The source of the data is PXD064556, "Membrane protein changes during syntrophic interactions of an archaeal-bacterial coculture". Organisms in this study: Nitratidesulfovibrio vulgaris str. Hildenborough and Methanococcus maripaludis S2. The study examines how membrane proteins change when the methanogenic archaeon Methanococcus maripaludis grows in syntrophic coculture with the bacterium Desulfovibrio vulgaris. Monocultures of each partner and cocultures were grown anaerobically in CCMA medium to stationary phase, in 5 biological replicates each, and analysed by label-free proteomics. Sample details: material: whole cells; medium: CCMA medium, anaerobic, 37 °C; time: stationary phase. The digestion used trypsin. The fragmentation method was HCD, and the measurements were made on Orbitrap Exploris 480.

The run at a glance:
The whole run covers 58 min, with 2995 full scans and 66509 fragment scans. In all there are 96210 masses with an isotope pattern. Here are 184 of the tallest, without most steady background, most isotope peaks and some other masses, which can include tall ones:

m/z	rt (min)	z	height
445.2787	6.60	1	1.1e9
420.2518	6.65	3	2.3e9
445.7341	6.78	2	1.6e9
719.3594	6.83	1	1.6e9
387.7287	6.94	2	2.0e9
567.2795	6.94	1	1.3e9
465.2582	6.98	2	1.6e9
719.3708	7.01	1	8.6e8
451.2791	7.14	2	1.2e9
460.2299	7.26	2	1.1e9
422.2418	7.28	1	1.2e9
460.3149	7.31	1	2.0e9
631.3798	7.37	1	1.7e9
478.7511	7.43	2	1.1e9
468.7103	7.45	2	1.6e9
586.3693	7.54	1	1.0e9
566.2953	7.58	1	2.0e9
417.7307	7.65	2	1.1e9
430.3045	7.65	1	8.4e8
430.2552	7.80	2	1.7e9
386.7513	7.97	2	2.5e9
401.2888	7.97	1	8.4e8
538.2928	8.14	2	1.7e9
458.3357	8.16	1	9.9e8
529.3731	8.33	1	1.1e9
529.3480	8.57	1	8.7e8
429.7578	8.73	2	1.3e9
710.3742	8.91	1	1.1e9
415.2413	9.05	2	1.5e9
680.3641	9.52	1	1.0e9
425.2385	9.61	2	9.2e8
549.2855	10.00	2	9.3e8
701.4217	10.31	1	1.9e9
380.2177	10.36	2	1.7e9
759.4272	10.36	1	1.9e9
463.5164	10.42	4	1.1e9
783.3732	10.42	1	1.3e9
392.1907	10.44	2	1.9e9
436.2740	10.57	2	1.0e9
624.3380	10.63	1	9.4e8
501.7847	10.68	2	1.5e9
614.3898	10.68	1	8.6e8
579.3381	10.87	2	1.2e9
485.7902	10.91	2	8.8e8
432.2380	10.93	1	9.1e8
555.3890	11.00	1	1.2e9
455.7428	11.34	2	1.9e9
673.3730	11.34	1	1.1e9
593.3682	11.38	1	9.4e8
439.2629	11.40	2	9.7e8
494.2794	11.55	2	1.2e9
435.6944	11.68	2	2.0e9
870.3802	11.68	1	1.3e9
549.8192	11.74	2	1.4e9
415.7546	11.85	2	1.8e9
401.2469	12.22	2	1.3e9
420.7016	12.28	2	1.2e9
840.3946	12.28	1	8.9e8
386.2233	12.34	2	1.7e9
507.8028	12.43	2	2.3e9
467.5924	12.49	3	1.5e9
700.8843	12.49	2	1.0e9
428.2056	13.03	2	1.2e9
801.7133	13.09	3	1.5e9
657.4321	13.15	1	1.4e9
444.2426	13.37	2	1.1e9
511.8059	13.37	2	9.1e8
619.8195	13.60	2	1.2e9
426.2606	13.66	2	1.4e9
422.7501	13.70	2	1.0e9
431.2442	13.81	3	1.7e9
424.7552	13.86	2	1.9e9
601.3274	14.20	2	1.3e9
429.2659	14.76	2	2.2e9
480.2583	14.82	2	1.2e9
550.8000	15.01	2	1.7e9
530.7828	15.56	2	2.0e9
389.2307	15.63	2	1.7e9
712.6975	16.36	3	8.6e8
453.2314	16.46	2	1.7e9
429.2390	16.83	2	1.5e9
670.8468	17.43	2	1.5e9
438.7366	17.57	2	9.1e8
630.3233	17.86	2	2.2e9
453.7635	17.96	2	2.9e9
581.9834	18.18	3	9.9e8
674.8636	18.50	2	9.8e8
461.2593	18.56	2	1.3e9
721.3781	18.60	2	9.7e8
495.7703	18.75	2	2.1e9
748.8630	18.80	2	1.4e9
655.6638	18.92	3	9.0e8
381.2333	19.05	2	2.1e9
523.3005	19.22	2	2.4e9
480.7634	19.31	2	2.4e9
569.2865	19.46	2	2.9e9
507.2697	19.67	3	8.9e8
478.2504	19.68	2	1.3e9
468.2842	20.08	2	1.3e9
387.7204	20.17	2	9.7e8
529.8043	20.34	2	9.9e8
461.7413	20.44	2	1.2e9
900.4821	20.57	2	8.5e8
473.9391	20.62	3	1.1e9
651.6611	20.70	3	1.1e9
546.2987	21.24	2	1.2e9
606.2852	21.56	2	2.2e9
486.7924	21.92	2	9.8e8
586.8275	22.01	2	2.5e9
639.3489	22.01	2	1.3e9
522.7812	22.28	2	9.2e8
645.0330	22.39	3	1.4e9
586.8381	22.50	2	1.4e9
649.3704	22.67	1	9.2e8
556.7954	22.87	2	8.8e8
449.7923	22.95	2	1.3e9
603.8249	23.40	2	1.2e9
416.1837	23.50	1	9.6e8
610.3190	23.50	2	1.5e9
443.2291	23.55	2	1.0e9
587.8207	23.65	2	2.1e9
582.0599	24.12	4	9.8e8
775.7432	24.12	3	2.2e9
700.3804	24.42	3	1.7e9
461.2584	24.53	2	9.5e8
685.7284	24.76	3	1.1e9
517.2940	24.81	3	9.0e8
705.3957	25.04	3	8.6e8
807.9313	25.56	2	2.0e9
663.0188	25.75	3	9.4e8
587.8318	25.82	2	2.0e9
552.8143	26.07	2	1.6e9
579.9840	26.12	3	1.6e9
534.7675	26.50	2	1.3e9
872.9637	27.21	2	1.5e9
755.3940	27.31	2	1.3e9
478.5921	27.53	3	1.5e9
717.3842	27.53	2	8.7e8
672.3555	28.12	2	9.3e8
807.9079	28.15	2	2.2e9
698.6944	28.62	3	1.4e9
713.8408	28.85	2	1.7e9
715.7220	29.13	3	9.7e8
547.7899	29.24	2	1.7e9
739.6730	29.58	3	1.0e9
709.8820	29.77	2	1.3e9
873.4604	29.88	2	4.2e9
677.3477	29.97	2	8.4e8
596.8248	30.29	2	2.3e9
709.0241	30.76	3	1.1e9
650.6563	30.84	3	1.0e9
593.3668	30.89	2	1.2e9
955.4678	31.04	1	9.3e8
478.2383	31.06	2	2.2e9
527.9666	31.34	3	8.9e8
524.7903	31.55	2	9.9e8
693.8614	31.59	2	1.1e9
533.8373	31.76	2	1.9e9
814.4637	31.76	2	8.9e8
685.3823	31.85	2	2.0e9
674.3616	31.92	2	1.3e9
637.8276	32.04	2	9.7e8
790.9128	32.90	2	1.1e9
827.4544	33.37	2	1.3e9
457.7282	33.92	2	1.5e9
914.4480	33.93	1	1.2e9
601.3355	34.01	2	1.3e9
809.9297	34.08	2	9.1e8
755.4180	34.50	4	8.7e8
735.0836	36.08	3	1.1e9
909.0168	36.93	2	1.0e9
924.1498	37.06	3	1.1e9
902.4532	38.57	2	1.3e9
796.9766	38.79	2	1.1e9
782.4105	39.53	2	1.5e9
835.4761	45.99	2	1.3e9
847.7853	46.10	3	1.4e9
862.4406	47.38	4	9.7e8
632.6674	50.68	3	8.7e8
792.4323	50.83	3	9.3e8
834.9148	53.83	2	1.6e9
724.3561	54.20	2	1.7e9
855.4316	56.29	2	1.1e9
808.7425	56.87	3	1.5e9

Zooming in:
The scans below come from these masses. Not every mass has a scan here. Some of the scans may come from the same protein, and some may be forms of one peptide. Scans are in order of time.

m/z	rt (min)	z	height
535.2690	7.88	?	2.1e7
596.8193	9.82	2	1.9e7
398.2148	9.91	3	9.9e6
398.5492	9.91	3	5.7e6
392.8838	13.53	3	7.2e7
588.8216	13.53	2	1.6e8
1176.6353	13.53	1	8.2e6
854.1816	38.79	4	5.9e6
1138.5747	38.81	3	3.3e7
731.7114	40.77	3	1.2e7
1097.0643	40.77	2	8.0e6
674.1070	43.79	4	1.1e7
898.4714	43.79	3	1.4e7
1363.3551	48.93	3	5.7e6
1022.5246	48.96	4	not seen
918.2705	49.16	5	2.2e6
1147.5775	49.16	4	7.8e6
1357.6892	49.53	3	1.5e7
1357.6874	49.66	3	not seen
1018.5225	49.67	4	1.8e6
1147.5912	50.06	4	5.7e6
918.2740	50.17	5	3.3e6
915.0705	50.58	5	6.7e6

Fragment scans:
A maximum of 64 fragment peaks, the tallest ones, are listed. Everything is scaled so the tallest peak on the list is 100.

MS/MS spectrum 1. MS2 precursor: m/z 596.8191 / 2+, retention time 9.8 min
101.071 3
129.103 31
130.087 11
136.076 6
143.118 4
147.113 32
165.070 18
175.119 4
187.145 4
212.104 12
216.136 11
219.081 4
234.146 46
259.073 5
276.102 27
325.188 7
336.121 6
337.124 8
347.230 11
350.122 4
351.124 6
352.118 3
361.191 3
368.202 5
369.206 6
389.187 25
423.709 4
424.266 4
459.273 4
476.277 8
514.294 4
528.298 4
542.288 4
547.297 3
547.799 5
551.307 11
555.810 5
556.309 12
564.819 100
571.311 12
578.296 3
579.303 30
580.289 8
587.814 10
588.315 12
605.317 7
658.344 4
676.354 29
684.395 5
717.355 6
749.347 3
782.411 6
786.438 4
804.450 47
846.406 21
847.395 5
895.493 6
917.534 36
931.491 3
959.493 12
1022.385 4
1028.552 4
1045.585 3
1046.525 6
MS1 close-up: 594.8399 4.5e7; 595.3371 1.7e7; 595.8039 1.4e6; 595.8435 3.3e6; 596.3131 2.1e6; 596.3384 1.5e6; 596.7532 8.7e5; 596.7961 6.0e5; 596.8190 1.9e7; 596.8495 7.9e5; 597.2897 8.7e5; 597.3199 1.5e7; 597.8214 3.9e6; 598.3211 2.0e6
Fragment matches: y1 +K 147.113, y2 +S 234.146, y3 +I 347.230, y4 +E 476.277, y5 +E 605.317, y6 +A 676.354, y7 +K 804.450, y8 +I 917.534, y8 2+ 459.273, y9 +Q 1045.585, b2 +M[+15.9949]Q 276.102, b3 +I 389.187, b5 +KA 588.315, b7 +EE 846.406, b7 2+ 423.709, b8 +I 959.493, b9 +S 1046.525, y1-H2O 129.103, y1-NH3 130.087, y2-H2O 216.136, y6-H2O 658.344, y7-H2O 786.438, y9-H2O 2+ 514.294, b2-CH4SO 212.104, b2-NH3 259.073, b3-CH4SO 325.188, b7-CH4SO 782.411, b8-CH4SO 895.493, a3 361.191, a8 931.491, prec-CH4SO 2+ 564.819, prec-H2O 2+ 587.814, Imm-Q 101.071
Ranked matches:
1. M[+15.9949]QIKAEEISK: 99%

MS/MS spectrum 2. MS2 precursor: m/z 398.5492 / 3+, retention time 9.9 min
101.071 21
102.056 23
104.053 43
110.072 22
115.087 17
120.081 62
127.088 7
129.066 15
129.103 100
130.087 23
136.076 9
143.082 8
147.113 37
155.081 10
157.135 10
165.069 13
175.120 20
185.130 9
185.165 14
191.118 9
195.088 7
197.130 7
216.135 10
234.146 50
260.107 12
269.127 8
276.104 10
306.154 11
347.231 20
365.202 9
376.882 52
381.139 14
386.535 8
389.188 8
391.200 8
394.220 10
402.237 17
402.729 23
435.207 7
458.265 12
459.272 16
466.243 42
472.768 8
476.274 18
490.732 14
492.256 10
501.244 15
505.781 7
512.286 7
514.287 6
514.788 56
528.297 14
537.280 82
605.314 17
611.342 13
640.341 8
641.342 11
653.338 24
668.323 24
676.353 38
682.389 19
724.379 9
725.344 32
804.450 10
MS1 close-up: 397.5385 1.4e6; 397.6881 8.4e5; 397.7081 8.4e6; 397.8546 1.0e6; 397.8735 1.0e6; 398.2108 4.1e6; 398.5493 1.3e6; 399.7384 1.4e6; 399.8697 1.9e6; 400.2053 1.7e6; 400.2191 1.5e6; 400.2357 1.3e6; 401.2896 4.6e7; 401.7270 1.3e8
Fragment matches: y1 +K 147.113, y2 +S 234.146, y3 +I 347.231, y4 +E 476.274, y5 +E 605.314, y6 +A 676.353, y7 +K 804.450, y7 2+ 402.729, y8 2+ +I 459.272, b2 +M[+15.9949]Q 276.104, b3 +I 389.188, y1-H2O 129.103, y1-NH3 130.087, y2-H2O 216.135, y4-H2O 458.265, y7-NH3 2+ 394.220, y9-NH3 2+ 514.788, prec-CH4SO 3+ 376.882, Imm-Q 101.071, Imm-E 102.056, Imm-M 104.053
Ranked matches:
1. M[+15.9949]QIKAEEISK as its M+1 isotope: 99%

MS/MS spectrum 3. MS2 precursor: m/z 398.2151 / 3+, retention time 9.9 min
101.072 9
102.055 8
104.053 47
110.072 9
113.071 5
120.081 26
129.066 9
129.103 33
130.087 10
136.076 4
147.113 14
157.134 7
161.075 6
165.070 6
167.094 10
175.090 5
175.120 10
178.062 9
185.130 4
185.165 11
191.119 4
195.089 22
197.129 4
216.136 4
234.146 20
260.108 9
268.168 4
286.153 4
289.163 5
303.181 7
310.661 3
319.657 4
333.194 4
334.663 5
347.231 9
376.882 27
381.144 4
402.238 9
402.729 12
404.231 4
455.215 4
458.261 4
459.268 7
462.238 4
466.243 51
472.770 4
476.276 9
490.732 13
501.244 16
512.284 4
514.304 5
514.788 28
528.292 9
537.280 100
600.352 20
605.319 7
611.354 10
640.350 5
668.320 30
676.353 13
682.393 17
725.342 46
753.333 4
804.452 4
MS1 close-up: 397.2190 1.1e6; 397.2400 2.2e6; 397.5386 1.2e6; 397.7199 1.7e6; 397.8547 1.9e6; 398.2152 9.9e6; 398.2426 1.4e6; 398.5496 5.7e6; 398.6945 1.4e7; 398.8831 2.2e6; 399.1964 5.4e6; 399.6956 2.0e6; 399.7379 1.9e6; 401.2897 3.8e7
Same neutral mass as scan 1, at another charge and at about the same time. Recurring here: scan 1's y1, y2, y3, y4, y5, y6, y7 and y8 2+.
Fragment matches: y1 +K 147.113, y2 +S 234.146, y3 +I 347.231, y4 +E 476.276, y5 +E 605.319, y6 +A 676.353, y7 +K 804.452, y7 2+ 402.729, y8 2+ +I 459.268, y1-H2O 129.103, y1-NH3 130.087, y2-H2O 216.136, y4-H2O 458.261, y9-H2O 2+ 514.304, y9-NH3 2+ 514.788, b5-NH3 2+ 286.153, prec-CH4SO 3+ 376.882, Imm-Q 101.072, Imm-E 102.055, Imm-M 104.053
Ranked matches:
1. M[+15.9949]QIKAEEISK: 99%
Probable co-eluting peptide: AGMAYQR/2 at m/z 398.69, with b2 129.066, y1 175.120, b3 260.108, y2 303.181, y3 466.243, y4 537.280, y5 668.320, y6 725.342

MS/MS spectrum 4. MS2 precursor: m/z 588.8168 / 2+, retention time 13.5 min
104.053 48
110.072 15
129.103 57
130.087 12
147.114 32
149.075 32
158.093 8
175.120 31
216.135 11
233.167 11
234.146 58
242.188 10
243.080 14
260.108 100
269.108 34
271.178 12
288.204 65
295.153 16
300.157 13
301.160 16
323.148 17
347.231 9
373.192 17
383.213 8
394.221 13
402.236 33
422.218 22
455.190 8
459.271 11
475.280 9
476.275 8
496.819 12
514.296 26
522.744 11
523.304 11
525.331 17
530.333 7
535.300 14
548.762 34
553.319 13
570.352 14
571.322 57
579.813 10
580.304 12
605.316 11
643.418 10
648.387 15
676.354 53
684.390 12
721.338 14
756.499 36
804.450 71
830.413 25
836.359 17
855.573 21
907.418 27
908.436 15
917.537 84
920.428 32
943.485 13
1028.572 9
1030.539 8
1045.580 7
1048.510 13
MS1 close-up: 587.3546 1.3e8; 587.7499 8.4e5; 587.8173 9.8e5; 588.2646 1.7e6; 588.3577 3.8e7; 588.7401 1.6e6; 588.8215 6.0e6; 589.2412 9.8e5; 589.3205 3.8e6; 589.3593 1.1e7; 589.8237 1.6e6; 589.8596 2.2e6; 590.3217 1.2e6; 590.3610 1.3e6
Compared with scan 3, the neutral mass is about 16.00 Da lighter. Shared peaks include scan 3's y1, y2, y3, y4, y5, y6, y7 and y8 2+.
Fragment matches: y1 +K 147.114, y2 +S 234.146, y3 +I 347.231, y4 +E 476.275, y5 +E 605.316, y6 +A 676.354, y7 +K 804.450, y8 +I 917.537, y8 2+ 459.271, y9 2+ +Q 523.304, b2 +MQ 260.108, b3 +I 373.192, b7 830.413, b9 +IS 1030.539, y1-H2O 129.103, y1-NH3 130.087, y2-H2O 216.135, y9-NH3 1028.572, y9-H2O 2+ 514.296, b2-NH3 243.080, prec-H2O 2+ 579.813, prec-NH3 2+ 580.304, internal IK 242.188, Imm-M 104.053
Ranked matches:
1. MQIKAEEISK: 90%

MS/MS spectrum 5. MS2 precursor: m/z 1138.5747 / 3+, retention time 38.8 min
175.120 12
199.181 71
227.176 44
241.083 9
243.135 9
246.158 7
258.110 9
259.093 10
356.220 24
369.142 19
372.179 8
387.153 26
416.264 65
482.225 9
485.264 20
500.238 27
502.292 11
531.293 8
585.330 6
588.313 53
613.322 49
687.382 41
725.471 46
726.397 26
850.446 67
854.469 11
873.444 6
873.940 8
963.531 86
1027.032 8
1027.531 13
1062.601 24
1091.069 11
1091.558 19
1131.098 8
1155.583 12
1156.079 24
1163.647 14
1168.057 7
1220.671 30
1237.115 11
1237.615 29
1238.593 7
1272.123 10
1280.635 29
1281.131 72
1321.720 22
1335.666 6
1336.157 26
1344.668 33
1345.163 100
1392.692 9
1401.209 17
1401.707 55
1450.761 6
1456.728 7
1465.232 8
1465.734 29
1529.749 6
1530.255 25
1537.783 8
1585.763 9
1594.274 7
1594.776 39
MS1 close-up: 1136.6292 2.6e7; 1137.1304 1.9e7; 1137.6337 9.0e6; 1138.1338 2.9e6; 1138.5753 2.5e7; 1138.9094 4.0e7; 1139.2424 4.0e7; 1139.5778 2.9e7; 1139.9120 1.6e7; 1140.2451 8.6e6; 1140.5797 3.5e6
Fragment matches: y1 +R 175.120, y2 +A 246.158, y4 +GI 416.264, y5 +D 531.293, y6 +G 588.313, y7 +V 687.382, y8 +Y 850.446, y9 +L 963.531, y10 +V 1062.601, y11 +T 1163.647, y12 +G 1220.671, y13 +T 1321.720, y14 +E 1450.761, y15 +S 1537.783, y19 2+ 1027.032, y21 2+ +EQ 1155.583, y22 2+ +Y 1237.115, y23 2+ +S 1280.635, y24 2+ +Q 1344.668, y25 2+ +I 1401.209, y26 2+ +Q 1465.232, y27 2+ +E 1529.749, y28 2+ +E 1594.274, b2 +II 227.176, b3 +E 356.220, b4 +E 485.264, b5 +Q 613.322, b7 +IQ 854.469, b14 2+ 873.444, y23-NH3 2+ 1272.123, y24-NH3 2+ 1336.157, y25-NH3 2+ 1392.692, y26-NH3 2+ 1456.728, y28-NH3 2+ 1585.763, b20-NH3 2+ 1168.057, a2 199.181, a5 585.330, internal EE-H2O 241.083, internal IE 243.135, internal EQ 258.110, internal EE 259.093, internal EEQ-H2O 369.142, internal IEE 372.179, internal EEQ 387.153, internal IEEQ 500.238, b14 2+ isotope 873.940, y19 2+ isotope 1027.531, y21 2+ isotope 1156.079, y22 2+ isotope 1237.615, y23 2+ isotope 1281.131, y24 2+ isotope 1345.163, y26 2+ isotope 1465.734
Ranked matches:
1. IIEEQIQSYEQRVEMSETGTVLYVGDGIAR: 99%

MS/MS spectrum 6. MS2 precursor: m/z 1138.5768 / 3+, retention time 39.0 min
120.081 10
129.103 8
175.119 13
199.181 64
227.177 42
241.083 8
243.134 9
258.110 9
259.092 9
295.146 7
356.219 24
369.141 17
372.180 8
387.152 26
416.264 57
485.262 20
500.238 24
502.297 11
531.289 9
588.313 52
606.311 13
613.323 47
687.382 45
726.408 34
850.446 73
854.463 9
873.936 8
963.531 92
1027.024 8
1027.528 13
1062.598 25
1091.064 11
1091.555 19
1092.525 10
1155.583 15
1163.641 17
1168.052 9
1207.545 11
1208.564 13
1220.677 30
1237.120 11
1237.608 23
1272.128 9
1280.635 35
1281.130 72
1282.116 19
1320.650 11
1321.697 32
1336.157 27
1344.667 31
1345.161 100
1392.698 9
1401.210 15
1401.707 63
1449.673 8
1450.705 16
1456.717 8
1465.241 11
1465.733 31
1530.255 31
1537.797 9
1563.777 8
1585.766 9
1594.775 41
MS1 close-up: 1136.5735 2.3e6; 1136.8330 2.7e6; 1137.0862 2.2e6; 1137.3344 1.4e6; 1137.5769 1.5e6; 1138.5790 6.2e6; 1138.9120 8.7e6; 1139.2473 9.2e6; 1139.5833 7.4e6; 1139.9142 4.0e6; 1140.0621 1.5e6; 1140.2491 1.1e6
Same precursor as scan 5 and at about the same time. Shared peaks include scan 5's y15, y19 2+, y21 2+, y22 2+, y23 2+, y24 2+, y25 2+ and y26 2+.
Fragment matches: y1 +R 175.119, y4 +GIA 416.264, y5 +D 531.289, y6 +G 588.313, y7 +V 687.382, y8 +Y 850.446, y9 +L 963.531, y10 +V 1062.598, y11 +T 1163.641, y12 +G 1220.677, y13 +T 1321.697, y15 +SE 1537.797, y19 2+ 1027.024, y20 2+ +Q 1091.064, y21 2+ +E 1155.583, y22 2+ +Y 1237.120, y23 2+ +S 1280.635, y24 2+ +Q 1344.667, y25 2+ +I 1401.210, y26 2+ +Q 1465.241, b2 +II 227.177, b3 +E 356.219, b4 +E 485.262, b5 +Q 613.323, b6 +I 726.408, b7 +Q 854.463, y23-NH3 2+ 1272.128, y24-NH3 2+ 1336.157, y25-NH3 2+ 1392.698, y26-NH3 2+ 1456.717, y28-NH3 2+ 1585.766, b20-NH3 2+ 1168.052, a2 199.181, internal EE-H2O 241.083, internal IE 243.134, internal EQ 258.110, internal EE 259.092, internal EEQ-H2O 369.141, internal IEE 372.180, internal EEQ 387.152, internal IEEQ 500.238, y19 2+ isotope 1027.528, y23 2+ isotope 1281.130, y26 2+ isotope 1465.733
Ranked matches:
1. IIEEQIQSYEQRVEMSETGTVLYVGDGIAR: 99%

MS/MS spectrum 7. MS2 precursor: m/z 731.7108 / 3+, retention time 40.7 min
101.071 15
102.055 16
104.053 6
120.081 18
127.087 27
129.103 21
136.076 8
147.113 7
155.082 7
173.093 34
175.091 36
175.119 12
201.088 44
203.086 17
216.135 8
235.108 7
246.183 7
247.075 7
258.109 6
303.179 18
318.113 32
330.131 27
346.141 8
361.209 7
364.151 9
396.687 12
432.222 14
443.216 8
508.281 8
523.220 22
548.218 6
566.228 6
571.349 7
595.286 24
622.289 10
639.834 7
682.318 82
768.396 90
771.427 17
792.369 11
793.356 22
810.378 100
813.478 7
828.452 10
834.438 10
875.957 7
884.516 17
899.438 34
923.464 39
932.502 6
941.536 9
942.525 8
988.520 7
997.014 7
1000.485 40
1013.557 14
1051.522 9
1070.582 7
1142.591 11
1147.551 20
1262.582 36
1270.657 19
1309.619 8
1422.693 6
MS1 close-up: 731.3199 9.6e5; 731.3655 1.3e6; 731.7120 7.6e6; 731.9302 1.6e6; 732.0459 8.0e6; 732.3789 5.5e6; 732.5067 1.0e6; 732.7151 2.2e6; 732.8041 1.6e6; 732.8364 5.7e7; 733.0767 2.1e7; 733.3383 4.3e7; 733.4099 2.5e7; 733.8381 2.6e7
Fragment matches: y1 +R 175.119, y2 +Q 303.179, y3 +E 432.222, y4 +Y 595.286, y5 +S 682.318, y6 +Q 810.378, y7 +I 923.464, y8 +Q 1051.522, y10 +EE 1309.619, y11 +I 1422.693, y12 2+ +I 768.396, y14 2+ +SK 875.957, y15 2+ +I 932.502, y16 2+ +E 997.014, b2 +AE 201.088, b3 +E 330.131, b4 +I 443.216, b7 +SKI 771.427, b8 +I 884.516, b9 +E 1013.557, b10 +E 1142.591, b11 +Q 1270.657, y6-H2O 792.369, y6-NH3 793.356, y6-H2O 2+ 396.687, a2 173.093, internal SK 216.135, internal EQ 258.109, Imm-Q 101.071, Imm-E 102.055, Imm-Y 136.076
Ranked matches:
1. AEEISKIIEEQIQSYEQR: 99%

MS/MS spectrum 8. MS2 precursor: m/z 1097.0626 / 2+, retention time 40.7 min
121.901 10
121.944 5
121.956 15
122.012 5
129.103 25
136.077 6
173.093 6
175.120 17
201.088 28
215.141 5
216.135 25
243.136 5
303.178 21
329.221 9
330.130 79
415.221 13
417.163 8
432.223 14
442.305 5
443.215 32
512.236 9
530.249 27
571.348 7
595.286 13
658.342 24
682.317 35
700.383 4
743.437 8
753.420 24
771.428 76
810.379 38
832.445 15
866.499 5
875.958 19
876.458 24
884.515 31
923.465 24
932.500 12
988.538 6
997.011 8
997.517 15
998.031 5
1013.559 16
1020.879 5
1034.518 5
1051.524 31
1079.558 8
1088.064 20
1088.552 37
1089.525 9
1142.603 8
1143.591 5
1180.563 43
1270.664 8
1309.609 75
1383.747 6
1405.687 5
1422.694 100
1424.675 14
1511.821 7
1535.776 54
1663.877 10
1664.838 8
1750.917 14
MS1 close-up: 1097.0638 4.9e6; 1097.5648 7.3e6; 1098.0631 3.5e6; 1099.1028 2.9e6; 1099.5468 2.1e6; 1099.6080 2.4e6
The same neutral mass as scan 7, in a different charge state and at about the same time. The peaks in common include that scan's y6, y7, y8, y10, y11, y14 2+, y15 2+ and y16 2+.
Fragment matches: y1 +R 175.120, y2 +Q 303.178, y3 +E 432.223, y4 +Y 595.286, y5 +S 682.317, y6 +Q 810.379, y7 +I 923.465, y8 +Q 1051.524, y9 +E 1180.563, y10 +E 1309.609, y11 +I 1422.694, y12 +I 1535.776, y13 +K 1663.877, y13 2+ 832.445, y14 +S 1750.917, y14 2+ 875.958, y15 2+ +I 932.500, y16 2+ +E 997.011, b2 +AE 201.088, b3 +E 330.130, b4 +I 443.215, b5 +S 530.249, b6 +K 658.342, b7 +I 771.428, b8 +I 884.515, b9 +E 1013.559, b10 +E 1142.603, b11 +Q 1270.664, b12 +I 1383.747, b13 +Q 1511.821, b5-H2O 512.236, b7-H2O 753.420, b8-H2O 866.499, a2 173.093, a4 415.221, a7 743.437, prec-H2O 2+ 1088.064, prec-NH3 2+ 1088.552, internal EI-CO 215.141, internal SK 216.135, internal EI 243.136, internal ISK 329.221, internal ISKI 442.305, Imm-Y 136.077, y14 2+ isotope 876.458, y16 2+ isotope 997.517
Ranked matches:
1. AEEISKIIEEQIQSYEQR: 99%

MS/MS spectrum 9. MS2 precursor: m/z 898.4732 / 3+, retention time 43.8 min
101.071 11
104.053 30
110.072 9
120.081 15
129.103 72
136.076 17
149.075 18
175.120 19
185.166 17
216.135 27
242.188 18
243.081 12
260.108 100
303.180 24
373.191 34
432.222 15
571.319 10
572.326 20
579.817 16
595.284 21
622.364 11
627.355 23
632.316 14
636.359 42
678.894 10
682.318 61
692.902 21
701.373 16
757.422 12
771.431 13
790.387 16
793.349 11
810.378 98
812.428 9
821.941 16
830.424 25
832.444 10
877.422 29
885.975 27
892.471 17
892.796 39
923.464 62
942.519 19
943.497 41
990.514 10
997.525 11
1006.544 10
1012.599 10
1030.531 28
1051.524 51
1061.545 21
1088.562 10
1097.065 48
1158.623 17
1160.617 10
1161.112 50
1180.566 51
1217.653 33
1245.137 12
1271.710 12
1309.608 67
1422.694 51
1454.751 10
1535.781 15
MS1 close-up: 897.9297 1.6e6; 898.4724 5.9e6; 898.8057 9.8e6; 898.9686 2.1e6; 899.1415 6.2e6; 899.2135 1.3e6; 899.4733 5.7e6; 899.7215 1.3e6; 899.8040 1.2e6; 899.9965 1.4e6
Compared with scan 8, this peptide measures about 500.29 Da heavier. Recurring here: scan 8's y6, y7, y8, y9, y10, y11, y12 and y13 2+. Shifted by that mass: scan 8's b2 to 701.373 (b6 here), b4 to 943.497 (b8 here), b5 to 1030.531 (b9 here), b6 to 1158.623 (b10 here), b7 to 1271.710 (b11 here).
Fragment matches: y1 +R 175.120, y2 +Q 303.180, y3 +E 432.222, y4 +Y 595.284, y5 +S 682.318, y6 +Q 810.378, y7 +I 923.464, y8 +Q 1051.524, y9 +E 1180.566, y10 +E 1309.608, y11 +I 1422.694, y12 +I 1535.781, y13 2+ +K 832.444, y17 2+ 1061.545, y18 2+ +A 1097.065, y19 2+ +K 1161.112, y20 2+ +I 1217.653, b2 +MQ 260.108, b3 +I 373.191, b5 +KA 572.326, b6 +E 701.373, b8 +EI 943.497, b9 +S 1030.531, b10 +K 1158.623, b10 2+ 579.817, b11 +I 1271.710, b11 2+ 636.359, b12 2+ +I 692.902, b13 2+ +E 757.422, b14 2+ +E 821.941, b15 2+ +Q 885.975, b16 2+ +I 942.519, b17 2+ +Q 1006.544, y6-NH3 793.349, b2-NH3 243.081, b11-H2O 2+ 627.355, prec-H2O 3+ 892.471, prec-NH3 3+ 892.796, internal SK 216.135, internal IK 242.188, Imm-Q 101.071, Imm-M 104.053, Imm-Y 136.076
Ranked matches:
1. MQIKAEEISKIIEEQIQSYEQR: 99%

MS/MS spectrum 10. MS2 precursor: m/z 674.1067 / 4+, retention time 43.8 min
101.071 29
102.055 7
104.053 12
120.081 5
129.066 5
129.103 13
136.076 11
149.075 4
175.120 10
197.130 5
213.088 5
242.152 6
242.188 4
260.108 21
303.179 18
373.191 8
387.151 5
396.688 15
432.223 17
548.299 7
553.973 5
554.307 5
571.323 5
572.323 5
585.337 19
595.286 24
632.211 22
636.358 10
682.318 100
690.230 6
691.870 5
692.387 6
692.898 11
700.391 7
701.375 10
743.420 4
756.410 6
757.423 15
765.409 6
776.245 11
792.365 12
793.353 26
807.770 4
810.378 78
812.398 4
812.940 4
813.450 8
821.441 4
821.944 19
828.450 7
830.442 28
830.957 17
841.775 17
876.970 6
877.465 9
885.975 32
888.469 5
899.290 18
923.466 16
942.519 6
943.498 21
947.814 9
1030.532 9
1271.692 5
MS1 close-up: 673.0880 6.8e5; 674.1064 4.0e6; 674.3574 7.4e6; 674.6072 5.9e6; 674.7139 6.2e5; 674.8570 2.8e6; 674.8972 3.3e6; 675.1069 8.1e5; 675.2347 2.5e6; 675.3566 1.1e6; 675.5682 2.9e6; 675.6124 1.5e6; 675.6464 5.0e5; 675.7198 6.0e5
The same neutral mass as scan 9, at another charge and at about the same time. The peaks in common include scan 9's b16 2+, y1, y2, y3, y4, y5, y6 and y7.
Fragment matches: y1 +R 175.120, y2 +Q 303.179, y3 +E 432.223, y4 +Y 595.286, y5 +S 682.318, y6 +Q 810.378, y7 +I 923.466, b2 +MQ 260.108, b3 +I 373.191, b5 +KA 572.323, b6 +E 701.375, b8 +EI 943.498, b9 +S 1030.532, b11 2+ +KI 636.358, b12 2+ +I 692.898, b13 2+ +E 757.423, b14 2+ +E 821.944, b14 3+ 548.299, b15 2+ +Q 885.975, b16 2+ +I 942.519, y6-H2O 792.365, y6-NH3 793.353, y6-H2O 2+ 396.688, b7-H2O 812.398, b14-H2O 2+ 812.940, b15-H2O 2+ 876.970, b15-NH3 2+ 877.465, internal QI 242.152, internal IK 242.188, internal EEQ 387.151, Imm-Q 101.071, Imm-E 102.055, Imm-M 104.053, Imm-Y 136.076
Ranked matches:
1. MQIKAEEISKIIEEQIQSYEQR: 99%

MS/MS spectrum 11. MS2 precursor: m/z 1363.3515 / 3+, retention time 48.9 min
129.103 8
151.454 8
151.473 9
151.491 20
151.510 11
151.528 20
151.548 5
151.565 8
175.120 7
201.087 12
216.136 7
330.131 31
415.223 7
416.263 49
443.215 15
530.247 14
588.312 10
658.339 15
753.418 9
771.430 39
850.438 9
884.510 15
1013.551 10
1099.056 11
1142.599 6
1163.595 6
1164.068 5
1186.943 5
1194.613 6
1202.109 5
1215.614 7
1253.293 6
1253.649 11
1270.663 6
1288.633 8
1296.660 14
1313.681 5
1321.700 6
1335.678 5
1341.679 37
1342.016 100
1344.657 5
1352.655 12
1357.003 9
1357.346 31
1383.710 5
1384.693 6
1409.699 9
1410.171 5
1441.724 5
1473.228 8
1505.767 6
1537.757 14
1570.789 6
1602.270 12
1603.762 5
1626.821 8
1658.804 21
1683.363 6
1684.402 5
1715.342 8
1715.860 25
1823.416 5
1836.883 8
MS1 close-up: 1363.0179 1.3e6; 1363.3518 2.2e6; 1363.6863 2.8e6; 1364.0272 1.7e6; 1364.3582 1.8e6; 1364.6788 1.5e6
Fragment matches: y1 +R 175.120, y4 +GIA 416.263, y6 +GD 588.312, y8 +YV 850.438, y13 1321.700, y20 2+ 1099.056, y23 2+ +SYE 1288.633, y24 2+ +Q 1352.655, y26 2+ +QI 1473.228, y28 2+ +EE 1602.270, y29 2+ +I 1658.804, y30 2+ +I 1715.342, b2 +AE 201.087, b3 +E 330.131, b4 +I 443.215, b5 +S 530.247, b6 +K 658.339, b7 +I 771.430, b8 +I 884.510, b9 +E 1013.551, b10 +E 1142.599, b11 +Q 1270.663, b20 2+ 1202.109, y29-CH4SO 2+ 1626.821, y30-CH4SO 2+ 1683.363, b7-H2O 753.418, b11-NH3 1253.649, a4 415.223, prec-CH4SO 3+ 1341.679, prec-H2O 3+ 1357.003, prec-NH3 3+ 1357.346, internal SK 216.136, prec-CH4SO 3+ isotope 1342.016
Ranked matches:
1. AEEISKIIEEQIQSYEQRVEM[+15.9949]SETGTVLYVGDGIAR as its M+1 isotope: 99%

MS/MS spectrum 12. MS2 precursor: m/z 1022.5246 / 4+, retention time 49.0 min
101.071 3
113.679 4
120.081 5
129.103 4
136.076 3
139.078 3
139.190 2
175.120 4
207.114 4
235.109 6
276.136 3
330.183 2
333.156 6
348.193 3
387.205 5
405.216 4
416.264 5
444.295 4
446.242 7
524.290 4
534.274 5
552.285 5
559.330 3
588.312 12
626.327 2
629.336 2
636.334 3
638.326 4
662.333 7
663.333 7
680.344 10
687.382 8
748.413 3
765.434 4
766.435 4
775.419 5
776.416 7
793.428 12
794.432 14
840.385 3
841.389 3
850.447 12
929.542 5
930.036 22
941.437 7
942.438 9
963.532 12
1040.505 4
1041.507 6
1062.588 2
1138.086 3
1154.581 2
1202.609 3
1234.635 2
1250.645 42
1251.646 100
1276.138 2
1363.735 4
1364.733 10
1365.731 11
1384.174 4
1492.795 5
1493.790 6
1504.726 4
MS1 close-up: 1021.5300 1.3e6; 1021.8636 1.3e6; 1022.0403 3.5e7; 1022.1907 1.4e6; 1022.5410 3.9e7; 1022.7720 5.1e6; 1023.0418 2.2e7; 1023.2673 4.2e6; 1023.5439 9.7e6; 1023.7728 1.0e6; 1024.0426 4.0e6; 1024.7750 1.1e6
Compared with scan 6, this peptide measures about 673.36 Da heavier. Recurring here: scan 6's y1, y4, y6, y7, y8 and y9.
Fragment matches: y1 +R 175.120, y4 +GIA 416.264, y6 +GD 588.312, y7 +V 687.382, y8 +Y 850.447, y9 +L 963.532, y21-H2O 2+ 1154.581, b12-H2O 1365.731, b13-H2O 1493.790, b26-NH3 2+ 1504.726, Imm-Q 101.071, Imm-Y 136.076
Ranked matches:
1. AEEISKIIEEQIQSYEQRVEM[+15.9949]SETGTVLYVGDGIAR: 60%
Probable co-eluting peptide: SFLGFQIPIVTSDTFGSAR/2 at m/z 1022.04, with b2 235.109, b3 348.193, b4 405.216, b5 552.285, y6 638.326, b6 680.344, b7 793.428, y8 840.385, y9 941.437, y10 1040.505, y12 1250.645, y13 1363.735

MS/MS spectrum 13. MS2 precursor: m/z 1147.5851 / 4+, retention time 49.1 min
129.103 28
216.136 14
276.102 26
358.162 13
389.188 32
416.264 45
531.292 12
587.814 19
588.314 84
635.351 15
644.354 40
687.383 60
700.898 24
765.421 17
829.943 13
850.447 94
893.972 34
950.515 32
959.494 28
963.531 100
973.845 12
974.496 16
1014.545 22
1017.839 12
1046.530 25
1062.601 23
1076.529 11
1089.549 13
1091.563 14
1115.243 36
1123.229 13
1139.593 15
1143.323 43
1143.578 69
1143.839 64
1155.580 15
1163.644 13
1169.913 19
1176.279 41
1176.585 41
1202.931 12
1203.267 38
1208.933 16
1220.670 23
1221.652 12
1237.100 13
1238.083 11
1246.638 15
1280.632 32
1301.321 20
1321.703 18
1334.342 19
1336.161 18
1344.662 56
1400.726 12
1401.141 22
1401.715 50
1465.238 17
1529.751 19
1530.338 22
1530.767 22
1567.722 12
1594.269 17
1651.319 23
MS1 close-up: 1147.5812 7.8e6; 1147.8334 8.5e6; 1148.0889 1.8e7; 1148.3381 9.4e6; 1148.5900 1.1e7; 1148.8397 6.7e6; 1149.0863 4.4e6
Against scan 1, this peptide measures about 3394.69 Da heavier. Shared peaks include scan 1's b2, b3, b8 and b9.
Fragment matches: y4 416.264, y5 +D 531.292, y7 +VG 687.383, y8 +Y 850.447, y9 +L 963.531, y10 +V 1062.601, y11 +T 1163.644, y12 +G 1220.670, y21 2+ 1155.580, y23 2+ +SY 1280.632, y24 2+ +Q 1344.662, y26 2+ +QI 1465.238, y27 2+ +E 1529.751, y28 2+ +E 1594.269, b2 +M[+15.9949]Q 276.102, b3 +I 389.188, b8 959.494, b9 +S 1046.530, b10 2+ +K 587.814, b11 2+ +I 644.354, b12 2+ +I 700.898, b13 2+ +E 765.421, b14 2+ +E 829.943, b15 2+ +Q 893.972, b16 2+ +I 950.515, b17 2+ +Q 1014.545, b19 2+ +SY 1139.593, b24 3+ 973.845, b27 3+ +MSE 1089.549, b28 3+ +T 1123.229, b31 3+ +GTV 1208.933, b32 3+ +L 1246.638, b11-H2O 2+ 635.351, prec-NH3 4+ 1143.323, internal SK 216.136, prec-NH3 4+ isotope 1143.578, prec-NH3 4+ 2nd isotope 1143.839
Ranked matches:
1. M[+15.9949]QIKAEEISKIIEEQIQSYEQRVEMSETGTVLYVGDGIAR: 99%

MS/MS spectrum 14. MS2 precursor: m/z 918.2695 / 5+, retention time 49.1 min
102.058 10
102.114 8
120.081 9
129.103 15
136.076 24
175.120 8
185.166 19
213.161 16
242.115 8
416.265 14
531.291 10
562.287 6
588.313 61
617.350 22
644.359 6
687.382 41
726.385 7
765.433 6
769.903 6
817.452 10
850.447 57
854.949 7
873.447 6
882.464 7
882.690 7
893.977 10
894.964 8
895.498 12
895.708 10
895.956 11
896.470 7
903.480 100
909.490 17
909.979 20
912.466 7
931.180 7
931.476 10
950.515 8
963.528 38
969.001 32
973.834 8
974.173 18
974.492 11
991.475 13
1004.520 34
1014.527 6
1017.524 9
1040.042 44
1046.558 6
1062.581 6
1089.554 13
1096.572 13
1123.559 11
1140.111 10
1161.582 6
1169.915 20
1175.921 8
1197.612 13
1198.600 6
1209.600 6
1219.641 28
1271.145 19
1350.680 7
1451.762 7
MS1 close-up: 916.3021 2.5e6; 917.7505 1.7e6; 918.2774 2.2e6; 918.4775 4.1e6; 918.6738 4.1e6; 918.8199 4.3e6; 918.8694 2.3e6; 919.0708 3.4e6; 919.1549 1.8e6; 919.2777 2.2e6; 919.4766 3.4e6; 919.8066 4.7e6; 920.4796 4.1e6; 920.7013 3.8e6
The same neutral mass as scan 13, at another charge and at about the same time. Recurring here: scan 13's b24 3+, b27 3+, y4, y5, y7, y8, y9 and y10.
Fragment matches: y1 +R 175.120, y4 +GIA 416.265, y5 +D 531.291, y7 +VG 687.382, y8 +Y 850.447, y9 +L 963.528, y10 +V 1062.581, b5 588.313, b11 2+ 644.359, b13 2+ +IE 765.433, b15 2+ +EQ 893.977, b16 2+ +I 950.515, b17 2+ +Q 1014.527, b24 3+ 973.834, b25 3+ +M 1017.524, b27 3+ +SE 1089.554, b30 3+ +TGT 1175.921, b8-CH4SO 895.498, b24-NH3 2+ 1451.762, Imm-Y 136.076, b24 3+ isotope 974.173
Ranked matches:
1. M[+15.9949]QIKAEEISKIIEEQIQSYEQRVEMSETGTVLYVGDGIAR: 90%

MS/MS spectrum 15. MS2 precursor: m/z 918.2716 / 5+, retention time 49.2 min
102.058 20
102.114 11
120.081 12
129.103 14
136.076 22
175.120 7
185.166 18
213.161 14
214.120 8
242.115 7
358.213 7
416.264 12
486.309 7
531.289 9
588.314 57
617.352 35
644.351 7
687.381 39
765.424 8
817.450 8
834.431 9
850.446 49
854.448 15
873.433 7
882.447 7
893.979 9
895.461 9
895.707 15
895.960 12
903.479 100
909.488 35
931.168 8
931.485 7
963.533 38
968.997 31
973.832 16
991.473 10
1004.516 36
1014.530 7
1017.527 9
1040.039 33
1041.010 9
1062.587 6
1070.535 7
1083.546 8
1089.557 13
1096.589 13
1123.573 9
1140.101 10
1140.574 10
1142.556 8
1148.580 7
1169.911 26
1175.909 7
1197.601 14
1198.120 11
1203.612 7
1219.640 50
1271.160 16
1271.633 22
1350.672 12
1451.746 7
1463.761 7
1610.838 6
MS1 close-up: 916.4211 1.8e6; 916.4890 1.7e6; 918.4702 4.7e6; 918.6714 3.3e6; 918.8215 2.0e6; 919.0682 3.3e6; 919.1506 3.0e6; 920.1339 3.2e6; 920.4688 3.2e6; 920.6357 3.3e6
The same neutral mass as scan 13, at another charge and at about the same time. Shared peaks include scan 13's b24 3+, b27 3+, y4, y5, y7, y8, y9 and y10.
Fragment matches: y1 +R 175.120, y4 +GIA 416.264, y5 +D 531.289, y7 +VG 687.381, y8 +Y 850.446, y9 +L 963.533, y10 +V 1062.587, b5 588.314, b11 2+ 644.351, b13 2+ +IE 765.424, b15 2+ +EQ 893.979, b17 2+ +IQ 1014.530, b24 3+ 973.832, b25 3+ +M 1017.527, b27 3+ +SE 1089.557, b30 3+ +TGT 1175.909, y23-H2O 2+ 1271.633, b24-NH3 2+ 1451.746, Imm-Y 136.076
Ranked matches:
1. M[+15.9949]QIKAEEISKIIEEQIQSYEQRVEMSETGTVLYVGDGIAR: 85%

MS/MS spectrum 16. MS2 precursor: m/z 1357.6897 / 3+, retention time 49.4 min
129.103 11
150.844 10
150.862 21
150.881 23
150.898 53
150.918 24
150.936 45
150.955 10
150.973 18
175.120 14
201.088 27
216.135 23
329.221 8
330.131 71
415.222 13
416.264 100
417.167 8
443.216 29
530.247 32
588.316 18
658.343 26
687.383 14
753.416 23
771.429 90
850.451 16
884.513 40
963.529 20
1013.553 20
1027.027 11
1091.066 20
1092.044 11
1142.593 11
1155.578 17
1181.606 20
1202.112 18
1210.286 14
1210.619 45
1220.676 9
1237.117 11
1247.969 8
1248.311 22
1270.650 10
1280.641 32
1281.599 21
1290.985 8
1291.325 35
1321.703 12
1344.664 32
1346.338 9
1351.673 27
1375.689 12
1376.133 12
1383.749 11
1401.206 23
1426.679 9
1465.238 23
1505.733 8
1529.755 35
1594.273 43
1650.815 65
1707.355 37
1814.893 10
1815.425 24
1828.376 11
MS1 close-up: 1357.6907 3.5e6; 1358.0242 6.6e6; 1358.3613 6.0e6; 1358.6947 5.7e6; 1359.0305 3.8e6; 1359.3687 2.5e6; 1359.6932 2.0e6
Compared with scan 6, the neutral mass is about 657.34 Da heavier. The peaks in common include scan 6's y19 2+, y20 2+, y21 2+, y22 2+, y23 2+, y24 2+, y25 2+ and y26 2+. Moved by the same mass: that scan's b2 to 884.513 (b8 here), b3 to 1013.553 (b9 here), b4 to 1142.593 (b10 here), b5 to 1270.650 (b11 here), b6 to 1383.749 (b12 here).
Fragment matches: y1 +R 175.120, y4 +GIA 416.264, y6 +GD 588.316, y7 +V 687.383, y8 +Y 850.451, y9 +L 963.529, y12 +GTV 1220.676, y13 +T 1321.703, y19 2+ 1027.027, y20 2+ +Q 1091.066, y21 2+ +E 1155.578, y22 2+ +Y 1237.117, y23 2+ +S 1280.641, y24 2+ +Q 1344.664, y25 2+ +I 1401.206, y26 2+ +Q 1465.238, y27 2+ +E 1529.755, y28 2+ +E 1594.273, y29 2+ +I 1650.815, y30 2+ +I 1707.355, y32 2+ +SK 1814.893, y34 3+ +EI 1290.985, b2 +AE 201.088, b3 +E 330.131, b4 +I 443.216, b5 +S 530.247, b6 +K 658.343, b7 +I 771.429, b8 +I 884.513, b9 +E 1013.553, b10 +E 1142.593, b11 +Q 1270.650, b12 +I 1383.749, b20 2+ 1202.112, b23 2+ +MSE 1375.689, b32 2+ 1828.376, b7-H2O 753.416, a4 415.222, prec-H2O 3+ 1351.673, internal SK 216.135, internal ISK 329.221
Ranked matches:
1. AEEISKIIEEQIQSYEQRVEMSETGTVLYVGDGIAR: 99%

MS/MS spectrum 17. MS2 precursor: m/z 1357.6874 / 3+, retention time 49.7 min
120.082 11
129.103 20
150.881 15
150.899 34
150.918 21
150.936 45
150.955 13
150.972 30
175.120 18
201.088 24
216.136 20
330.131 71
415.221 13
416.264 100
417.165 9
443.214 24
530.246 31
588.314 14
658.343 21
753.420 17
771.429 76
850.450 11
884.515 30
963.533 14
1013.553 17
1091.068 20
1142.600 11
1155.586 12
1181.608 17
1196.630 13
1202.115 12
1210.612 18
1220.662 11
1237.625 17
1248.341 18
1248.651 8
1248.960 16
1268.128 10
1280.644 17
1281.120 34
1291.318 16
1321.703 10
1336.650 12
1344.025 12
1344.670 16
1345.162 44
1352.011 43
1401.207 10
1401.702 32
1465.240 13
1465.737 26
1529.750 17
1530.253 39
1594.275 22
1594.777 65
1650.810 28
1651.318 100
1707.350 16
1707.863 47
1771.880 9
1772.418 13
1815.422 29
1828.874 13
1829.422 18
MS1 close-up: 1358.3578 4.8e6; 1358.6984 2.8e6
The same precursor as scan 16 and at about the same time. Recurring here: scan 16's y23 2+, y24 2+, y25 2+, y26 2+, y27 2+, y28 2+, y29 2+ and y30 2+.
Fragment matches: y1 +R 175.120, y4 +GIA 416.264, y6 +GD 588.314, y8 +YV 850.450, y9 +L 963.533, y12 +GTV 1220.662, y13 +T 1321.703, y20 2+ 1091.068, y21 2+ +E 1155.586, y23 2+ +SY 1280.644, y24 2+ +Q 1344.670, y25 2+ +I 1401.207, y26 2+ +Q 1465.240, y27 2+ +E 1529.750, y28 2+ +E 1594.275, y29 2+ +I 1650.810, y30 2+ +I 1707.350, b2 +AE 201.088, b3 +E 330.131, b4 +I 443.214, b5 +S 530.246, b6 +K 658.343, b7 +I 771.429, b8 +I 884.515, b9 +E 1013.553, b10 +E 1142.600, b20 2+ 1202.115, b7-H2O 753.420, a4 415.221, prec-NH3 3+ 1352.011, internal SK 216.136, y24 2+ isotope 1345.162, y25 2+ isotope 1401.702, y26 2+ isotope 1465.737, y27 2+ isotope 1530.253, y28 2+ isotope 1594.777, y29 2+ isotope 1651.318, y30 2+ isotope 1707.863
Ranked matches:
1. AEEISKIIEEQIQSYEQRVEMSETGTVLYVGDGIAR: 99%

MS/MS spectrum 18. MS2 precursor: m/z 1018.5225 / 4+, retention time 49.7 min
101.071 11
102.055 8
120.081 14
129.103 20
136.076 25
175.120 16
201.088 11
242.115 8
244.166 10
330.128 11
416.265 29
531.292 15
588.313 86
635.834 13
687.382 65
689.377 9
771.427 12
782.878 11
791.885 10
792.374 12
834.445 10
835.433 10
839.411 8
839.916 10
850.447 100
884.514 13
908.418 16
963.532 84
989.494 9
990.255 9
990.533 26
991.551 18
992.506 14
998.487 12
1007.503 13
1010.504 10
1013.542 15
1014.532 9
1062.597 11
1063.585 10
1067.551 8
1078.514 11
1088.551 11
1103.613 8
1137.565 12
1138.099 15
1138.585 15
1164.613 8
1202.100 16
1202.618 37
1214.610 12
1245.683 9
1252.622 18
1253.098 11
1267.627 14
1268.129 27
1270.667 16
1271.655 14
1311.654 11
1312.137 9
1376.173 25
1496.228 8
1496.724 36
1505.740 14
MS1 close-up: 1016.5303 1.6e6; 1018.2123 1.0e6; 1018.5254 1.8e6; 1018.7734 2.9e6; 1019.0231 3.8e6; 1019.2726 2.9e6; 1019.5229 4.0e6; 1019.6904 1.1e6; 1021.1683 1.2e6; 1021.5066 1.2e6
The same neutral mass as scan 16, in a different charge state and at about the same time. Recurring here: scan 16's b11, b20 2+, y1, y4, y6, y7, y8 and y9.
Fragment matches: y1 +R 175.120, y4 +GIA 416.265, y5 +D 531.292, y6 +G 588.313, y7 +V 687.382, y8 +Y 850.447, y9 +L 963.532, y10 +V 1062.597, y30 3+ 1138.585, b2 +AE 201.088, b3 +E 330.128, b7 771.427, b8 +I 884.514, b9 +E 1013.542, b11 +EQ 1270.667, b11 2+ 635.834, b20 2+ 1202.100, b21 2+ +M 1267.627, b26-H2O 2+ 1496.228, b26-NH3 2+ 1496.724, Imm-Q 101.071, Imm-E 102.055, Imm-Y 136.076, b21 2+ isotope 1268.129
Ranked matches:
1. AEEISKIIEEQIQSYEQRVEMSETGTVLYVGDGIAR: 99%

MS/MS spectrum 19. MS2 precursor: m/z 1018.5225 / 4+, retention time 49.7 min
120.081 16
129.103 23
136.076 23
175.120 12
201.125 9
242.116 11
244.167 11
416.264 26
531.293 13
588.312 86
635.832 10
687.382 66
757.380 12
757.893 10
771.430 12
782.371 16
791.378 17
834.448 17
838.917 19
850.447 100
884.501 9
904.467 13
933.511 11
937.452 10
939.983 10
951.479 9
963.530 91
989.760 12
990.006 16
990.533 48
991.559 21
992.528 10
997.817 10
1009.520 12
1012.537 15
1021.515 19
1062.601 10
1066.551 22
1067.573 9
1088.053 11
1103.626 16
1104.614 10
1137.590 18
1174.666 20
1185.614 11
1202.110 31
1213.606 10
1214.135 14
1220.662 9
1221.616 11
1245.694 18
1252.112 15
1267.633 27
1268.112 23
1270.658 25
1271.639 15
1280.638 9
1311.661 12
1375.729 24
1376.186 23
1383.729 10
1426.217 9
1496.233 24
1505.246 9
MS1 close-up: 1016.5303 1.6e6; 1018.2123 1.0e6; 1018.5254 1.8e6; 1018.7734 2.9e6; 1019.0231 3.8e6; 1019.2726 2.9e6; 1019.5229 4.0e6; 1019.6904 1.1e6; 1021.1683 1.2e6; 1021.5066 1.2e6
The same precursor as scan 18 and at about the same time. Recurring here: that scan's y1, y4, y5, y6, y7, y8, y9 and y10.
Fragment matches: y1 +R 175.120, y4 +GIA 416.264, y5 +D 531.293, y6 +G 588.312, y7 +V 687.382, y8 +Y 850.447, y9 +L 963.530, y10 +V 1062.601, y12 +GT 1220.662, y23 2+ 1280.638, b7 771.430, b11 1270.658, b11 2+ 635.832, b12 +I 1383.729, b18 2+ 1088.053, b19 2+ +V 1137.590, b20 2+ +E 1202.110, b21 2+ +M 1267.633, b26 2+ 1505.246, y18-H2O 2+ 939.983, b16-NH3 2+ 937.452, b26-H2O 2+ 1496.233, internal IS 201.125, Imm-Y 136.076
Ranked matches:
1. AEEISKIIEEQIQSYEQRVEMSETGTVLYVGDGIAR: 99%

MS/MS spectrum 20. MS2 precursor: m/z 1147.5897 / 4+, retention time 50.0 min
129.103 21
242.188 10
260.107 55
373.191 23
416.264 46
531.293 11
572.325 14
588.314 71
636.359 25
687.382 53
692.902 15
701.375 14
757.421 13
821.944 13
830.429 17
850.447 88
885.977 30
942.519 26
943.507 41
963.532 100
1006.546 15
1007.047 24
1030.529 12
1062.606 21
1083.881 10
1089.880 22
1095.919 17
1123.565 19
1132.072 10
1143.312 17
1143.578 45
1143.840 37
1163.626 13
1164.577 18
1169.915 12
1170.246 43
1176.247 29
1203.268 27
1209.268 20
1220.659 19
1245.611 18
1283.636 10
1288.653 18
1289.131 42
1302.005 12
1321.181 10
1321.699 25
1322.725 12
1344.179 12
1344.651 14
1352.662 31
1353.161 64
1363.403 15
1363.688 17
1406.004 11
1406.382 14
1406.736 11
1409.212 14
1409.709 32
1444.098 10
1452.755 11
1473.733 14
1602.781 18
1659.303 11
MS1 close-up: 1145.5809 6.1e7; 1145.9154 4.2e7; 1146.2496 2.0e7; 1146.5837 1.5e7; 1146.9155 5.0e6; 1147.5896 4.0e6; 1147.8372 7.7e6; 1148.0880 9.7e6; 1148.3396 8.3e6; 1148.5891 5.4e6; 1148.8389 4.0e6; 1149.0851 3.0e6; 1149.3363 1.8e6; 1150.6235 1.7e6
The same neutral mass as scan 15, in a different charge state. A modification may sit on another residue here, which would move the fragments between the two sites. Recurring here: scan 15's y4, y5, y7, y8, y9 and y10.
Fragment matches: y4 416.264, y5 +D 531.293, y6 +G 588.314, y7 +V 687.382, y8 +Y 850.447, y9 +L 963.532, y10 +V 1062.606, y12 +GT 1220.659, y13 +T 1321.699, y24 2+ 1352.662, y25 2+ +I 1409.212, b2 +MQ 260.107, b3 +I 373.191, b5 +KA 572.325, b6 +E 701.375, b8 +EI 943.507, b9 +S 1030.529, b11 2+ +KI 636.359, b12 2+ +I 692.902, b13 2+ +E 757.421, b14 2+ +E 821.944, b15 2+ +Q 885.977, b16 2+ +I 942.519, b17 2+ +Q 1006.546, prec-NH3 4+ 1143.312, internal IK 242.188, b17 2+ isotope 1007.047, y24 2+ isotope 1353.161, y25 2+ isotope 1409.709
Ranked matches:
1. MQIKAEEISKIIEEQIQSYEQRVEM[+15.9949]SETGTVLYVGDGIAR: 99%

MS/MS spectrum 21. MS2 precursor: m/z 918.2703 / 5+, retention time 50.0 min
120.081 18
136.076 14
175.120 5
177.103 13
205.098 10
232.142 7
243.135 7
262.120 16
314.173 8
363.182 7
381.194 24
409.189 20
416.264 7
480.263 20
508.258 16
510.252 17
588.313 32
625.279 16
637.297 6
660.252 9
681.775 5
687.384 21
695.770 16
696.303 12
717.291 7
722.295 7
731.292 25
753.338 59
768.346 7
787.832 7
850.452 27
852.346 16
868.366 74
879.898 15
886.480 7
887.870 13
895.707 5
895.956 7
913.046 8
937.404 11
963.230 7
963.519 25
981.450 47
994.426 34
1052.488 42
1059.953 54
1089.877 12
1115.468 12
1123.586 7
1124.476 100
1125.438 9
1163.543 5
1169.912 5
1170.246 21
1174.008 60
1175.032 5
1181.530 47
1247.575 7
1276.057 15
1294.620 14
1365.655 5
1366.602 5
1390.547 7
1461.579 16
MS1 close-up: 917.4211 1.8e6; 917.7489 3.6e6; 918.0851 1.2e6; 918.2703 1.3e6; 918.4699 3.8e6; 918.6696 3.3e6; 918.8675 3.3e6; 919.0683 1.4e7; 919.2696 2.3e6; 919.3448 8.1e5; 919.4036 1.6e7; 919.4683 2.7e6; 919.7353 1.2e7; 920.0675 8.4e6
Fragment matches: y1 +R 175.120, y4 +GIA 416.264, y6 +GD 588.313, y7 +V 687.384, y8 +Y 850.452, Imm-Y 136.076
Ranked matches:
1. MQIKAEEISKIIEEQIQSYEQRVEM[+15.9949]SETGTVLYVGDGIAR: 35%
2. M[+15.9949]QIKAEEISKIIEEQIQSYEQRVEMSETGTVLYVGDGIAR: 20%
Same sequence; the site is what is uncertain.

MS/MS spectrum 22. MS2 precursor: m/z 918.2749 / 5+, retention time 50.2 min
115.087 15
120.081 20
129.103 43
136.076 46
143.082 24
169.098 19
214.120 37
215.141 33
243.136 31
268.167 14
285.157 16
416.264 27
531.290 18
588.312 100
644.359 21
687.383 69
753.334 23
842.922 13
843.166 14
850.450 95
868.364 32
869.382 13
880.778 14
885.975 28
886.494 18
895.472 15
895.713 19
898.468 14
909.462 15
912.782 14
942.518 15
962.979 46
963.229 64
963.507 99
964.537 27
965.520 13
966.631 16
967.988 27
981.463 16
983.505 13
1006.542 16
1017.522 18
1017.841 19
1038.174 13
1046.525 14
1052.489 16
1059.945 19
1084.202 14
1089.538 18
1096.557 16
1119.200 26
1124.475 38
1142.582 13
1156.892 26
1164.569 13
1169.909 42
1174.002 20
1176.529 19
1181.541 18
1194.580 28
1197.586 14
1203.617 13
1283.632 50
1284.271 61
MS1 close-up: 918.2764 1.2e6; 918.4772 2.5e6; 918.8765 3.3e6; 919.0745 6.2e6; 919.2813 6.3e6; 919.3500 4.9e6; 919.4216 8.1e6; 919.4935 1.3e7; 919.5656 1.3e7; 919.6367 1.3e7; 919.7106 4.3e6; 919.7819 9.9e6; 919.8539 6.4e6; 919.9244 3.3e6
Same neutral mass as scan 20, in a different charge state and at about the same time. The peaks in common include scan 20's b15 2+, b16 2+, b17 2+, y4, y5, y6, y7 and y8.
Fragment matches: y4 416.264, y5 +D 531.290, y6 +G 588.312, y7 +V 687.383, y8 +Y 850.450, y16 2+ 842.922, b15 2+ 885.975, b16 2+ +I 942.518, b17 2+ +Q 1006.542, b25 3+ 1017.522, b26 3+ +S 1046.525, b27 3+ +E 1089.538, Imm-Y 136.076
Ranked matches:
1. MQIKAEEISKIIEEQIQSYEQRVEM[+15.9949]SETGTVLYVGDGIAR: 85%

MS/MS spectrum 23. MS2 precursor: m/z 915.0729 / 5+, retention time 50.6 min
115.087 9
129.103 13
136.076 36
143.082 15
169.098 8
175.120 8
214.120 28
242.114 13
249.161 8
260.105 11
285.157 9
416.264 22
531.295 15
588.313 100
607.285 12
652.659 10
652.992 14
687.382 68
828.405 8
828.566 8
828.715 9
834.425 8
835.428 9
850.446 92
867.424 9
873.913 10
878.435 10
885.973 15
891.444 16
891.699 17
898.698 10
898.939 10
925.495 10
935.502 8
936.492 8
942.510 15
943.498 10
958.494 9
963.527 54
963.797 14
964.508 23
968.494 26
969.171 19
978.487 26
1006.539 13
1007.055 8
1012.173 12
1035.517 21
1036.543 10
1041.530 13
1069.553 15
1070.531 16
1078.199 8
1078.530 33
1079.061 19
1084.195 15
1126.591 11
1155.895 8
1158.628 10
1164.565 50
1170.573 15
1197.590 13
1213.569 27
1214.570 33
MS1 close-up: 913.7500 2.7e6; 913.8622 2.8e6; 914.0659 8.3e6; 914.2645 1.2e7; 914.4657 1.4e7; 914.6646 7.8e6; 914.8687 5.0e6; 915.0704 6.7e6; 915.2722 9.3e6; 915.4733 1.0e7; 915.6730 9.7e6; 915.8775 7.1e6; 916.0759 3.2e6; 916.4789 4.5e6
Relative to scan 14, the neutral mass is about 15.98 Da lighter. Recurring here: that scan's y1, y4, y5, y7, y8 and y9. Moved by the same mass, divided by the ion's charge: that scan's b15 2+ to 885.973, b16 2+ to 942.510, b17 2+ to 1006.539, b24 3+ to 968.494, b25 3+ to 1012.173.
Fragment matches: y1 +R 175.120, y4 +GIA 416.264, y5 +D 531.295, y6 +G 588.313, y7 +V 687.382, y8 +Y 850.446, y9 +L 963.527, b2 +MQ 260.105, b8 943.498, b10 +SK 1158.628, b15 2+ 885.973, b16 2+ +I 942.510, b17 2+ +Q 1006.539, b23 3+ 925.495, b24 3+ +E 968.494, b25 3+ +M 1012.173, b27 3+ +SE 1084.195, b30 3+ +TGT 1170.573, b18-NH3 2+ 1041.530, Imm-Y 136.076
Ranked matches:
1. MQIKAEEISKIIEEQIQSYEQRVEMSETGTVLYVGDGIAR: 90%

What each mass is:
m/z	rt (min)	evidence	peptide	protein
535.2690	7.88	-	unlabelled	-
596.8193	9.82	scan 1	M[+15.9949]QIKAEEISK	atpA
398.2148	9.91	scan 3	M[+15.9949]QIKAEEISK	atpA
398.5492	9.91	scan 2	M[+15.9949]QIKAEEISK as its M+1 isotope	atpA
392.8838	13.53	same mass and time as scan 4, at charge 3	MQIKAEEISK	atpA
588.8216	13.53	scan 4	MQIKAEEISK	atpA
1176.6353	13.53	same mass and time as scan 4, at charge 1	MQIKAEEISK	atpA
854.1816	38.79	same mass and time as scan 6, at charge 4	IIEEQIQSYEQRVEMSETGTVLYVGDGIAR	atpA
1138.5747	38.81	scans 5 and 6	IIEEQIQSYEQRVEMSETGTVLYVGDGIAR	atpA
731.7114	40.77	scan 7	AEEISKIIEEQIQSYEQR	atpA
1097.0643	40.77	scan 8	AEEISKIIEEQIQSYEQR	atpA
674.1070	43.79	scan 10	MQIKAEEISKIIEEQIQSYEQR	atpA
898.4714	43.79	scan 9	MQIKAEEISKIIEEQIQSYEQR	atpA
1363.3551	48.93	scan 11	AEEISKIIEEQIQSYEQRVEM[+15.9949]SETGTVLYVGDGIAR as its M+1 isotope	atpA
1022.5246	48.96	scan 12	AEEISKIIEEQIQSYEQRVEM[+15.9949]SETGTVLYVGDGIAR (uncertain)	atpA, if the peptide is right
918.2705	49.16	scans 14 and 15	M[+15.9949]QIKAEEISKIIEEQIQSYEQRVEMSETGTVLYVGDGIAR	atpA
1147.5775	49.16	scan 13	M[+15.9949]QIKAEEISKIIEEQIQSYEQRVEMSETGTVLYVGDGIAR	atpA
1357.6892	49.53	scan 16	AEEISKIIEEQIQSYEQRVEMSETGTVLYVGDGIAR	atpA
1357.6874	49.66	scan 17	AEEISKIIEEQIQSYEQRVEMSETGTVLYVGDGIAR	atpA
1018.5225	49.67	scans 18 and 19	AEEISKIIEEQIQSYEQRVEMSETGTVLYVGDGIAR	atpA
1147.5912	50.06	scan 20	MQIKAEEISKIIEEQIQSYEQRVEM[+15.9949]SETGTVLYVGDGIAR	atpA
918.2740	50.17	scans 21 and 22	MQIKAEEISKIIEEQIQSYEQRVEM[+15.9949]SETGTVLYVGDGIAR	atpA
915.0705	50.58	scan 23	MQIKAEEISKIIEEQIQSYEQRVEMSETGTVLYVGDGIAR	atpA

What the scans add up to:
- Scans 1, 2, 3, 4, 5, 6, 7, 8, 9, 10, 11, 13, 14, 15, 16, 17, 18, 19, 20, 22 and 23: 6 peptides of ATP synthase subunit alpha (atpA, Q72E02, Nitratidesulfovibrio vulgaris). These scans cover residues 1-40 of its 502 residues. Scans 12 and 21 may belong here too.